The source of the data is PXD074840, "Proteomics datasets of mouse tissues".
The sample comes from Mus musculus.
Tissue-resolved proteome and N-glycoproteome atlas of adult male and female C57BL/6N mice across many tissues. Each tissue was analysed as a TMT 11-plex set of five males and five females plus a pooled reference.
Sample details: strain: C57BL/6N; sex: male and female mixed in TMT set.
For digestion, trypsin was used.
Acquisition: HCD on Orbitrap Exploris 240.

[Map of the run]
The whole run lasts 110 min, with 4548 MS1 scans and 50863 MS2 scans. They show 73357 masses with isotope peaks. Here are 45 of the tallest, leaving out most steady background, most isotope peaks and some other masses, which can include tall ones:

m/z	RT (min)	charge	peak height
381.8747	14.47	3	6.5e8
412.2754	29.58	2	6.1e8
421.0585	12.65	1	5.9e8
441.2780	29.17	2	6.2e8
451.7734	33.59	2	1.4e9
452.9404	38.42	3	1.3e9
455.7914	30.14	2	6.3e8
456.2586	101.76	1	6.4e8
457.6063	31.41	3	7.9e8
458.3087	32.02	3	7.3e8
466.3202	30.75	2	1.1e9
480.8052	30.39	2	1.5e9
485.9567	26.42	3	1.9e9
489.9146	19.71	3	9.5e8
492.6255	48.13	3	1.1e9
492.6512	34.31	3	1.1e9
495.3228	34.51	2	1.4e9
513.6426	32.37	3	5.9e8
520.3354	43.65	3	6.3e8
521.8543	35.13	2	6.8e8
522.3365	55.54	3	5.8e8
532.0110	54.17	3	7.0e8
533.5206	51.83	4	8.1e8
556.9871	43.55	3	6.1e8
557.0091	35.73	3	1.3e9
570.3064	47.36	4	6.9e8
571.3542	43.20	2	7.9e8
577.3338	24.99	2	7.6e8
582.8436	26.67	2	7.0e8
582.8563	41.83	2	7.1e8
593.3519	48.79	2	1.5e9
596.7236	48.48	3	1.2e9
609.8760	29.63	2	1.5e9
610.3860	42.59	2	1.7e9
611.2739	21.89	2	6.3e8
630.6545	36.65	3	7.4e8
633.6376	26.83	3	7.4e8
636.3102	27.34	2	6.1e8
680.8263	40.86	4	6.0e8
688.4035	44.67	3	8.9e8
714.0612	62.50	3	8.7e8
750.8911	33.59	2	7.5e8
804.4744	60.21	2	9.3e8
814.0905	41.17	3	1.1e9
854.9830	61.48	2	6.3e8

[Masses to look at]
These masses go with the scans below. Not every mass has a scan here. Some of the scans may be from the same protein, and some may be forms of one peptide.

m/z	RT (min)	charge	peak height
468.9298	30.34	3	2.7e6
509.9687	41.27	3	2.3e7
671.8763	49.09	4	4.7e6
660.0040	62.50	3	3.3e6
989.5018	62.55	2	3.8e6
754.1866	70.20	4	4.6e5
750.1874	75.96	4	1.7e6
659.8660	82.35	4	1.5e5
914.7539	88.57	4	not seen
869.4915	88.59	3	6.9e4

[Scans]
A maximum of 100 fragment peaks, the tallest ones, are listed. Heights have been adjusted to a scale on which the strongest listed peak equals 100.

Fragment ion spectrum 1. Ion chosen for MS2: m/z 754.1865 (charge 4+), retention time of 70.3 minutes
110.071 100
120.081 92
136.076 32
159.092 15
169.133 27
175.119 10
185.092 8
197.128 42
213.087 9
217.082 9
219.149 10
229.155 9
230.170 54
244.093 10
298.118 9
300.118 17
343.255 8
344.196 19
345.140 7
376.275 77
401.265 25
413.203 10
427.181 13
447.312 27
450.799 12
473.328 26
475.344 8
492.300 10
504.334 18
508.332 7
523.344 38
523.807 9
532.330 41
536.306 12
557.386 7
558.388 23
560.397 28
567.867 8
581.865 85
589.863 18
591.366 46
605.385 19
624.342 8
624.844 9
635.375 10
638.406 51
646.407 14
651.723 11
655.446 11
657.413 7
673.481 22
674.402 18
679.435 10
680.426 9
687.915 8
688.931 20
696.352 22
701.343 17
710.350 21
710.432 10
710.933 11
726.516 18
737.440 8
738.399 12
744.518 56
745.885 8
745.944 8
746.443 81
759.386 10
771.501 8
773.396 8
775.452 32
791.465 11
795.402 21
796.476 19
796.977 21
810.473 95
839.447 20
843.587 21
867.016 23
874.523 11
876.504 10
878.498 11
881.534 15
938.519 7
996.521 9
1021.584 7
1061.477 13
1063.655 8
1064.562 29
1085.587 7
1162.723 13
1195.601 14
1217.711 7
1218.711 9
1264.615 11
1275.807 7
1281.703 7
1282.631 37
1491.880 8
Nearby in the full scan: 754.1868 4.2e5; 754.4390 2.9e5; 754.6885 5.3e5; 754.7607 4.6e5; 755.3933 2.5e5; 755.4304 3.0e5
Hits:
- (+229.16)-VK(+229.16)DVYVITDQIPVFVTM(+15.99)SQK(+229.16) - very strong, 99%
From: Transmembrane glycoprotein NMB (Gpnmb, Q99P91)
Ion assignments:
| m/z | ion |
|---|---|
| 810.473 | b10^2 |
| 120.081 | imm(F) |
| 581.865 | b6^2 |
| 746.443 | b9^2 |
| 376.275 | y1 |
| 230.170 | whole tag |
| 638.406 | b7^2 |
| 591.366 | y3 |
| 532.330 | b5^2 |
| 775.452 | y5-CH4SO |
| 136.076 | imm(Y) |
| 401.265 | b3^2 |
| 867.016 | b11^2 |
| 688.931 | b8^2 |
| 839.447 | y5 |
| 344.196 | internal PVF |
| 504.334 | y2 |
| 674.402 | y4-CH4SO |
| 1162.723 | b6 |
| 450.799 | b4^2 |
| 738.399 | y4 |
| 874.523 | y6-CH4SO |
| 1218.711 | y9-CH4SO 13C |
| 737.440 | b9-H2O^2 |
| 1063.655 | b5 |
| 1491.880 | b9 |
| 1021.584 | y7-CH4SO |
| 345.140 | internal TDQ |
| 1085.587 | y7 |
| 1217.711 | y9-CH4SO |
| 938.519 | y6 |
| 1281.703 | y9 |
| 1275.807 | b7 |

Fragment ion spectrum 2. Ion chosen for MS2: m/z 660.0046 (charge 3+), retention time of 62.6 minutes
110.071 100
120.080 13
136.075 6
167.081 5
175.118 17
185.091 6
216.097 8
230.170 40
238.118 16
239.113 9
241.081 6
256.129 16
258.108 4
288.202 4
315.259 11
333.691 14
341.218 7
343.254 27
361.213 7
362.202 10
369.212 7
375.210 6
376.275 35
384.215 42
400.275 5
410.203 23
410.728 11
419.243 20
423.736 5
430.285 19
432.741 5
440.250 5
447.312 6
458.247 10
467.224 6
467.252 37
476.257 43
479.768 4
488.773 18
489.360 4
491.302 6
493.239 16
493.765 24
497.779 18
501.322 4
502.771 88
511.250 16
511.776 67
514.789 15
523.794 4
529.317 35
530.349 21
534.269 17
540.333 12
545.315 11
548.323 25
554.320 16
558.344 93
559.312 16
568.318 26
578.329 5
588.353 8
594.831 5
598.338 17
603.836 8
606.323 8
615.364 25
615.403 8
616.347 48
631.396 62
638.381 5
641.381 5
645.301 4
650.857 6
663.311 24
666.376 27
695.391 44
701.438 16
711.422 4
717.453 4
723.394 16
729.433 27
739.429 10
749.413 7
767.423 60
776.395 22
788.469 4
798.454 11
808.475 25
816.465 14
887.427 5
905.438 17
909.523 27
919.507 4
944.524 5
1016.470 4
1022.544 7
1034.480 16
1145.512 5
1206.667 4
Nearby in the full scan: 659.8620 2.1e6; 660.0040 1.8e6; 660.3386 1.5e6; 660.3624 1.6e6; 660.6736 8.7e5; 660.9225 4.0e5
Hits:
- (+229.16)-LGESLSQEELEDMIR - very strong, 99%
From: Calmodulin-4 (Calm4, Q9JM83)
Ion assignments:
| m/z | ion |
|---|---|
| 616.347 | b4 |
| 230.170 | whole tag |
| 529.317 | b3 |
| 729.433 | b5 |
| 343.254 | b1 |
| 663.311 | y5 |
| 776.395 | y6 |
| 419.243 | y3 |
| 905.438 | y7 |
| 175.118 | y1 |
| 598.338 | b4-H2O |
| 534.269 | y4 |
| 1034.480 | y8 |
| 701.438 | a5 |
| 816.465 | b6 |
| 315.259 | a1 |
| 798.454 | b6-H2O |
| 588.353 | a4 |
| 944.524 | b7 |
| 400.275 | b2 |
| 887.427 | y7-H2O |
| 1145.512 | y9-NH3 |
| 1016.470 | y8-H2O |
| 288.202 | y2 |
| 645.301 | y5-H2O |
| 711.422 | b5-H2O |
| 788.469 | a6 |
| 501.322 | a3 |

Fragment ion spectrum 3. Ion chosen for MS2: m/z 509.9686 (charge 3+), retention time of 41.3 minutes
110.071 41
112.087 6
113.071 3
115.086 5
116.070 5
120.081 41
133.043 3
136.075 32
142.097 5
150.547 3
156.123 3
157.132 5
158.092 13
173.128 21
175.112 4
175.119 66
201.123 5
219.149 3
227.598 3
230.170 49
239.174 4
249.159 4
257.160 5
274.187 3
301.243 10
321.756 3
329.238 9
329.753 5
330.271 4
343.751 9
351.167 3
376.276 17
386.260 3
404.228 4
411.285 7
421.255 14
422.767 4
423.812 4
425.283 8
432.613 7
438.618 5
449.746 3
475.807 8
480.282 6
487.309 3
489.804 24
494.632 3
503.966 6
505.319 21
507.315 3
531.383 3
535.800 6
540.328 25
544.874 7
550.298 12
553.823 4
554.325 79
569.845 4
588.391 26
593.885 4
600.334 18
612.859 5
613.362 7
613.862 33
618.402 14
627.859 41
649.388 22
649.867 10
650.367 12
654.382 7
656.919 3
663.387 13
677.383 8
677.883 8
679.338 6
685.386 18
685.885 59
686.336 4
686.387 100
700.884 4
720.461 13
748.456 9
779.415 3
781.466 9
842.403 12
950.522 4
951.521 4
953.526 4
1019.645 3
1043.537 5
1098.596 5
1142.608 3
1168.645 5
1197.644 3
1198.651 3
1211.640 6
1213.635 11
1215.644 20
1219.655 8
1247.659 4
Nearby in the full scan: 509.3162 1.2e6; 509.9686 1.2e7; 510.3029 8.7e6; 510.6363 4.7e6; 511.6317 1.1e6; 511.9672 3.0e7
Hits:
- (+229.16)-VK(+229.16)YEEFVR - very strong, 99%
From: Calmodulin-4 (Calm4, Q9JM83)
Ion assignments:
| m/z | ion |
|---|---|
| 554.325 | b5^2 |
| 175.119 | y1 |
| 230.170 | whole tag |
| 120.081 | imm(F) |
| 627.859 | b6^2 |
| 136.075 | imm(Y) |
| 489.804 | b4^2 |
| 600.334 | y7^2 |
| 421.255 | y3 |
| 158.092 | y1-NH3 |
| 550.298 | y4 |
| 842.403 | y6 |
| 650.367 | internal K(+229.16)YE |
| 301.243 | a1 |
| 329.238 | b1 |
| 343.751 | b2^2 |
| 425.283 | b3^2 |
| 503.966 | precursor-H2O^3 |
| 679.338 | y5 |
| 112.087 | imm(R-NH3) |
| 257.160 | y2-NH3 |
| 404.228 | y3-NH3 |
| 274.187 | y2 |
| 779.415 | internal K(+229.16)YEE |

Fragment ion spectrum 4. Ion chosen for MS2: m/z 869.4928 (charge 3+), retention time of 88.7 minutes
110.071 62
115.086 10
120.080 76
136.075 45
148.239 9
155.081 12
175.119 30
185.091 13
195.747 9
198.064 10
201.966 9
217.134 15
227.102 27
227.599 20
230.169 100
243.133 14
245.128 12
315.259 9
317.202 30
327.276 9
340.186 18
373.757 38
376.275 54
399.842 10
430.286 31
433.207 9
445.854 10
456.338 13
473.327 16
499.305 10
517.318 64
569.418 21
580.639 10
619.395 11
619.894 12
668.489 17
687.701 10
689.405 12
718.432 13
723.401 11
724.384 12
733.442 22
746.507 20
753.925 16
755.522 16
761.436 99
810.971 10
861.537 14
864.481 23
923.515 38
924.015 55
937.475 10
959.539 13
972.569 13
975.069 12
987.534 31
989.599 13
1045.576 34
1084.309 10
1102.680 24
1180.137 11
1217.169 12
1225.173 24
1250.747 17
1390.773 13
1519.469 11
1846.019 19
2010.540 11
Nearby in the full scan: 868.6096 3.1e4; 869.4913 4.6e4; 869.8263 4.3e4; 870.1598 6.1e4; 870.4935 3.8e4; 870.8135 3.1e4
Hits:
- (+229.16)-SISPFPELEQFLQDTIK(+229.16)R - very strong, 99%
From: FAD synthase (Flad1, Q8R123)
Ion assignments:
| m/z | ion |
|---|---|
| 230.169 | whole tag |
| 761.436 | b5 |
| 120.080 | imm(F) |
| 517.318 | b3 |
| 924.015 | y13^2 13C |
| 923.515 | y13^2 |
| 373.757 | y4^2 |
| 1045.576 | y15^2 |
| 430.286 | b2 |
| 987.534 | b7 |
| 317.202 | b1 |
| 175.119 | y1 |
| 227.102 | internal PE |
| 1102.680 | y7 |
| 733.442 | a5 |
| 746.507 | y4 |
| 1846.019 | y13 |
| 340.186 | internal PEL |
| 753.925 | y10^2 |
| 217.134 | internal PF-CO |
| 861.537 | y5 |
| 243.133 | internal EL |
| 185.091 | internal SP |
| 989.599 | y6 |
| 959.539 | a7 |
| 972.569 | y6-NH3 |
| 245.128 | internal PF |
| 689.405 | y9^2 |
| 499.305 | b3-H2O |

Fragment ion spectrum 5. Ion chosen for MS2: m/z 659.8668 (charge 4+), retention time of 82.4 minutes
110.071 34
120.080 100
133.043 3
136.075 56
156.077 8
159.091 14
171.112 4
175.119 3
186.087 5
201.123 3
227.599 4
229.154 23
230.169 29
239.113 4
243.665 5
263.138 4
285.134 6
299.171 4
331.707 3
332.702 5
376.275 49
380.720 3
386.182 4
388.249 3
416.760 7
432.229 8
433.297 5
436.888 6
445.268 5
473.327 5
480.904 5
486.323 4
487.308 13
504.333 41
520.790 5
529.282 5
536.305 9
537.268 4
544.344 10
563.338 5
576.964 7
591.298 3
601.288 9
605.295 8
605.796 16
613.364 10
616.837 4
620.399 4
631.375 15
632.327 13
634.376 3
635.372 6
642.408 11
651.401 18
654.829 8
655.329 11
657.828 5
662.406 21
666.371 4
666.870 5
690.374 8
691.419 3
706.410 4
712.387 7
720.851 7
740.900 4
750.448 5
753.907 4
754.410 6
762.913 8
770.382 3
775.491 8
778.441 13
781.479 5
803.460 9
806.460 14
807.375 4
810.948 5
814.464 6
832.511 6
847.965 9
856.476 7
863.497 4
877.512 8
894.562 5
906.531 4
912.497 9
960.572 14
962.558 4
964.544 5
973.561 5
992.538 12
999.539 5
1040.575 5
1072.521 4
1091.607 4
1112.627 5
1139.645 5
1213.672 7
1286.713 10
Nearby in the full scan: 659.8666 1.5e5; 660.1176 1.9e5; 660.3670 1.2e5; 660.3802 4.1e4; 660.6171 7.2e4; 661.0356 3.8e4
Hits:
- K(+229.16)WSFVYVFHTLGQYFQK(+229.16) - moderate, 65%
- (+229.16)-KWSFVYVFHTLGQYFQK(+229.16) - very weak, 30%
The peaks do not settle the modification site.
From: Transmembrane glycoprotein NMB (Gpnmb, Q99P91)
Ion assignments (top candidate):
| m/z | ion |
|---|---|
| 120.080 | imm(F) |
| 136.075 | imm(Y) |
| 376.275 | y1 |
| 504.333 | y2 |
| 110.071 | imm(H) |
| 230.169 | whole tag |
| 651.401 | y3 |
| 631.375 | b3 |
| 159.091 | imm(W) |
| 778.441 | b4 |
| 487.308 | y2-NH3 |
| 1286.713 | b8 |
| 544.344 | b2 |
| 613.364 | b3-H2O |
| 847.965 | b12^2 |
| 762.913 | b10^2 |
| 877.512 | b5 |
| 712.387 | b9^2 |
| 1213.672 | y8 |
| 754.410 | b10-H2O^2 13C |
| 285.134 | internal FH |
| 814.464 | y4 |
| 1040.575 | b6 |
| 1139.645 | b7 |
| 1112.627 | y7 |
| 810.948 | b11-NH3^2 |
| 750.448 | a4 |
| 186.087 | internal GQ |
| 999.539 | y6 |
| 666.870 | y9-H2O^2 |
| 520.790 | b6^2 |
| 299.171 | internal LGQ |
| 386.182 | internal FHT |
| 486.323 | y2-H2O |
| 263.138 | internal VY |
| 239.113 | internal HT |
| 753.907 | b10-H2O^2 |
| 171.112 | internal LG |
| 380.720 | b4-H2O^2 |
| 634.376 | y3-NH3 |

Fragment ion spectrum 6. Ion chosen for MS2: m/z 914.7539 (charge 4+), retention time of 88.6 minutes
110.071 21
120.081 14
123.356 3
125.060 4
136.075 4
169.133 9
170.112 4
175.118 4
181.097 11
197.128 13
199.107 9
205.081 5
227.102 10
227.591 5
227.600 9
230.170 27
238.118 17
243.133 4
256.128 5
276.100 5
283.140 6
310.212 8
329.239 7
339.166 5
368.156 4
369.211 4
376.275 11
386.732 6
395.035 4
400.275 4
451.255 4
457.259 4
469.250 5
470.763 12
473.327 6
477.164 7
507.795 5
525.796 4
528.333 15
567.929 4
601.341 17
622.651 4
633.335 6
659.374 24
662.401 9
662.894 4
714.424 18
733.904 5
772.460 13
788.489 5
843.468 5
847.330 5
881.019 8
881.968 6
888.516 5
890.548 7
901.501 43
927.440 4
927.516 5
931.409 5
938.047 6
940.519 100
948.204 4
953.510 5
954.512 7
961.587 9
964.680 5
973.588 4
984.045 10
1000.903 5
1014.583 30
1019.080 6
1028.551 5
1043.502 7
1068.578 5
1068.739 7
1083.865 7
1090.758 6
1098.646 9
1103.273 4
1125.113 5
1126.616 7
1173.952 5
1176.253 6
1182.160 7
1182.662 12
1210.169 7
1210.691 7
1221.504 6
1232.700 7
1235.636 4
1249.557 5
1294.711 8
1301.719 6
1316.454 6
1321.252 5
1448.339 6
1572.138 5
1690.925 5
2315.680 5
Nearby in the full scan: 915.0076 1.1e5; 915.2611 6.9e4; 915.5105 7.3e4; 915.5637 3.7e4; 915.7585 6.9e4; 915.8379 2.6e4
Hits:
- (+229.16)-VAQMLEIPVLLTEHYPQGLGPTVPELGAQGLR - very strong, 99%
From: Isochorismatase domain-containing protein 2B (Isoc2b, Q9DCC7)
Ion assignments:
| m/z | ion |
|---|---|
| 940.519 | y9 |
| 901.501 | b6 |
| 1014.583 | b7 |
| 230.170 | whole tag |
| 659.374 | b4 |
| 110.071 | imm(H) |
| 714.424 | y7 |
| 601.341 | y6 |
| 238.118 | internal GPT-H2O |
| 528.333 | b3 |
| 197.128 | internal PV |
| 772.460 | b5 |
| 470.763 | y9^2 |
| 181.097 | internal PT-H2O |
| 984.045 | b15^2 |
| 227.102 | internal PE |
| 169.133 | internal PV-CO |
| 199.107 | internal PT |
| 1294.711 | y13 |
| 310.212 | internal IPV |
| 1210.169 | b20^2 |
| 329.239 | b1 |
| 283.140 | internal PQG |
| 1125.113 | b18^2 |
| 843.468 | y8 |
| 256.128 | internal GPT |
| 368.156 | internal TEH |
| 136.075 | imm(Y) |
| 400.275 | b2 |
| 369.211 | internal LGPT |
| 175.118 | y1 |
| 243.133 | internal LE |

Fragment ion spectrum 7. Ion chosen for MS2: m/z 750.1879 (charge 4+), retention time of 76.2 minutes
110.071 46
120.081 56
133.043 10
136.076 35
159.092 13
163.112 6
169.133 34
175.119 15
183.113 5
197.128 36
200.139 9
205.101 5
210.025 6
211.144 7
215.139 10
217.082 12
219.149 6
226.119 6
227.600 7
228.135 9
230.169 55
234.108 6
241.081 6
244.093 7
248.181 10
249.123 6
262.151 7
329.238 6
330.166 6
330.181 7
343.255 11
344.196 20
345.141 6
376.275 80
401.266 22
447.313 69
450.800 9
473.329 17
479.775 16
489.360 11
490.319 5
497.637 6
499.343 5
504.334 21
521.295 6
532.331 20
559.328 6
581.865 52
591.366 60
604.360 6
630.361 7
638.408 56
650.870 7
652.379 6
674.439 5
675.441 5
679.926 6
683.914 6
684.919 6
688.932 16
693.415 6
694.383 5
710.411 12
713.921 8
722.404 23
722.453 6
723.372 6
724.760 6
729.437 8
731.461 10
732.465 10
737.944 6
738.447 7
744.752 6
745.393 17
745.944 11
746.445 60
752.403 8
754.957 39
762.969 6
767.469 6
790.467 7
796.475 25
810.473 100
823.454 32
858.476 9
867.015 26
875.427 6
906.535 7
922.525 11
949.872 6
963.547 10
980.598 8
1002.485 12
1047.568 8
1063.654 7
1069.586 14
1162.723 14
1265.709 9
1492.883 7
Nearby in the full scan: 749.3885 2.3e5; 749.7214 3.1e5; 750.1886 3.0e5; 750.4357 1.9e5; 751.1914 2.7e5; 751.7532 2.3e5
Against scan 1, this peptide measures about 15.99 Da lighter. The peaks in common include that scan's b7^2, b8^2, b9^2, b10^2, b11^2, y1, y2 and y3. Moved by the same mass: scan 1's y4 to 722.404, y5 to 823.454, y6 to 922.525, y7 to 1069.586, y9 to 1265.709.
Hits:
- (+229.16)-VK(+229.16)DVYVITDQIPVFVTMSQK(+229.16) - very strong, 99%
From: Transmembrane glycoprotein NMB (Gpnmb, Q99P91)
Ion assignments:
| m/z | ion |
|---|---|
| 810.473 | b10^2 |
| 376.275 | y1 |
| 746.445 | b9^2 |
| 591.366 | y3 |
| 120.081 | imm(F) |
| 638.408 | b7^2 |
| 230.169 | whole tag |
| 581.865 | b6^2 |
| 197.128 | internal PV |
| 136.076 | imm(Y) |
| 169.133 | internal PV-CO |
| 823.454 | y5 |
| 867.015 | b11^2 |
| 722.404 | y4 |
| 401.266 | b3^2 |
| 504.334 | y2 |
| 532.331 | b5^2 |
| 344.196 | internal PVF |
| 688.932 | b8^2 |
| 1069.586 | y7 |
| 1162.723 | b6 |
| 217.082 | internal TD |
| 922.525 | y6 |
| 215.139 | internal IT |
| 450.800 | b4^2 |
| 1265.709 | y9 |
| 244.093 | internal DQ |
| 211.144 | internal IP |
| 1063.654 | b5 |
| 906.535 | b12-H2O^2 |
| 679.926 | b8-H2O^2 |
| 329.238 | b1 |
| 330.166 | internal ITD |
| 345.141 | internal TDQ |

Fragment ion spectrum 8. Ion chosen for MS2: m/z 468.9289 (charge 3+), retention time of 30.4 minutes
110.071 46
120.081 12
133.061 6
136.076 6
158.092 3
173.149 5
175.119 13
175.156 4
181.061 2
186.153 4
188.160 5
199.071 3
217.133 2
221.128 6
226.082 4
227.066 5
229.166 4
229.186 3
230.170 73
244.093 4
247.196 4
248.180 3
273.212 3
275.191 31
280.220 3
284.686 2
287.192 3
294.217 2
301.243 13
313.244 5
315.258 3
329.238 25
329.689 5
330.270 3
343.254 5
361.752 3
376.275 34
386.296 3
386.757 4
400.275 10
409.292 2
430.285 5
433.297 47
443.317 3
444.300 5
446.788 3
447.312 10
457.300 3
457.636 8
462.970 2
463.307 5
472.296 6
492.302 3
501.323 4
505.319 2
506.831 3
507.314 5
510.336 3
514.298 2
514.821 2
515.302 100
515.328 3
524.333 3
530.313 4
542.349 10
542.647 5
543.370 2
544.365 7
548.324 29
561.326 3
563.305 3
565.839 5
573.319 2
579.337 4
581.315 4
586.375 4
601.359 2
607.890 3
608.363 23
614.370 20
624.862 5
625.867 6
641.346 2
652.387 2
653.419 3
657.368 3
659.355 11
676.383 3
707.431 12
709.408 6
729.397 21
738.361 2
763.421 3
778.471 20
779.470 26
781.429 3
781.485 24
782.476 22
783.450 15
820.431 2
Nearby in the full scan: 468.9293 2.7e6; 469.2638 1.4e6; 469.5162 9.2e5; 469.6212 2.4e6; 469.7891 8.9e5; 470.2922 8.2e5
Hits:
- (+229.16)-VADVDQDGK(+229.16) - very strong, 99%
From: Calmodulin-4 (Calm4, Q9JM83)
Ion assignments:
| m/z | ion |
|---|---|
| 515.302 | b3 |
| 230.170 | whole tag |
| 433.297 | y2 |
| 376.275 | y1 |
| 548.324 | y3 |
| 329.238 | b1 |
| 729.397 | b5 |
| 614.370 | b4 |
| 301.243 | a1 |
| 659.355 | y4-NH3 |
| 400.275 | b2 |
| 329.689 | y4-H2O^2 |
| 586.375 | a4 |
| 530.313 | y3-H2O |
| 676.383 | y4 |

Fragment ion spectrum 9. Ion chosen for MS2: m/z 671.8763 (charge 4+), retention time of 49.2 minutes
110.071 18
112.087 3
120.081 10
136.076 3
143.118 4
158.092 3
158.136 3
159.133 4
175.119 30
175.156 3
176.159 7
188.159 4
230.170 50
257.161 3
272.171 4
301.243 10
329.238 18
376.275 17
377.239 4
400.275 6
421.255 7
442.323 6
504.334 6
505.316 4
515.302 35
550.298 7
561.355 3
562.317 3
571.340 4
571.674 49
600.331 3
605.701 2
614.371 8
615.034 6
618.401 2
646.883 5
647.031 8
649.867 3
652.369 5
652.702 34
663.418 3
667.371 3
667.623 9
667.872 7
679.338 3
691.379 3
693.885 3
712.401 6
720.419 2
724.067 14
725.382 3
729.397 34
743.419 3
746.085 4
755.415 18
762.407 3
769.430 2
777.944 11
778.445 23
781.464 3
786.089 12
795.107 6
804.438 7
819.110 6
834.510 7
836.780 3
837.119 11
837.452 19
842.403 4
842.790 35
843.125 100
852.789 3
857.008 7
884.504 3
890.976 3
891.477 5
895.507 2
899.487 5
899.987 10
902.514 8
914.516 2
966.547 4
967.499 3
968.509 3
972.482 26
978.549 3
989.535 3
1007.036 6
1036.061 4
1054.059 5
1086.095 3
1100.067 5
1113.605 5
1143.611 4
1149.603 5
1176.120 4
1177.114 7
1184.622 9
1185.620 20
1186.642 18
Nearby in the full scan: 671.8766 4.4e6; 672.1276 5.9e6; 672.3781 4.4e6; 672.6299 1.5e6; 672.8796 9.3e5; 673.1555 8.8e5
Relative to scan 3, the neutral mass is about 1156.59 Da heavier. Recurring here: scan 3's b1, y1, y3, y4, y5, y6 and y7^2.
Hits:
- (+229.16)-VADVDQDGK(+229.16)VK(+229.16)YEEFVR - very strong, 99%
From: Calmodulin-4 (Calm4, Q9JM83)
Ion assignments:
| m/z | ion |
|---|---|
| 230.170 | whole tag |
| 571.674 | y10^3 |
| 515.302 | b3 |
| 652.702 | y12^3 |
| 729.397 | b5 |
| 175.119 | y1 |
| 972.482 | b7 |
| 755.415 | b14^3 |
| 329.238 | b1 |
| 724.067 | y14^3 |
| 786.089 | y16^3 |
| 120.081 | imm(F) |
| 301.243 | a1 |
| 667.623 | precursor-NH3^4 |
| 614.371 | b4 |
| 421.255 | y3 |
| 857.008 | y10^2 |
| 804.438 | b15^3 |
| 550.298 | y4 |
| 667.872 | precursor-NH3^4 13C |
| 400.275 | b2 |
| 615.034 | b11^3 |
| 712.401 | b13^3 |
| 842.403 | y6 |
| 1036.061 | y13^2 |
| 978.549 | y12^2 |
| 649.867 | y8^2 |
| 743.419 | b10^2 |
| 158.092 | y1-NH3 |
| 136.076 | imm(Y) |
| 667.371 | precursor-H2O^4 |
| 679.338 | y5 |
| 693.885 | b9^2 |
| 600.331 | y7^2 |
| 112.087 | imm(R-NH3) |
| 762.407 | y15^3 |
| 257.161 | y2-NH3 |
| 914.516 | y11^2 |

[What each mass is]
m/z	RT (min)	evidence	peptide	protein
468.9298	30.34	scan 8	(+229.16)-VADVDQDGK(+229.16)	Calm4
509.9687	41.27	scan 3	(+229.16)-VK(+229.16)YEEFVR	Calm4
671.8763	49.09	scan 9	(+229.16)-VADVDQDGK(+229.16)VK(+229.16)YEEFVR	Calm4
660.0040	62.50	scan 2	(+229.16)-LGESLSQEELEDMIR	Calm4
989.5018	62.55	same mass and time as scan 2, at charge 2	(+229.16)-LGESLSQEELEDMIR	Calm4
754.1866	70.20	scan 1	(+229.16)-VK(+229.16)DVYVITDQIPVFVTM(+15.99)SQK(+229.16)	Gpnmb
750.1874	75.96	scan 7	(+229.16)-VK(+229.16)DVYVITDQIPVFVTMSQK(+229.16)	Gpnmb
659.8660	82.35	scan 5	K(+229.16)WSFVYVFHTLGQYFQK(+229.16) (site uncertain)	Gpnmb
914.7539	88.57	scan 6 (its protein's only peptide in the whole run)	(+229.16)-VAQMLEIPVLLTEHYPQGLGPTVPELGAQGLR	Isoc2b (rests on one peptide)
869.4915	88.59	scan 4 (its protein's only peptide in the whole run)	(+229.16)-SISPFPELEQFLQDTIK(+229.16)R	Flad1 (rests on one peptide)

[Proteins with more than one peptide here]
- Scans 1, 5 and 7: 2 peptides of Transmembrane glycoprotein NMB (Gpnmb, Q99P91). These scans cover residues 170-186 and 226-245 of its 574 residues.
- Scans 2, 3, 8 and 9: 4 peptides of Calmodulin-4 (Calm4, Q9JM83). These scans cover residues 112-143 of its 148 residues.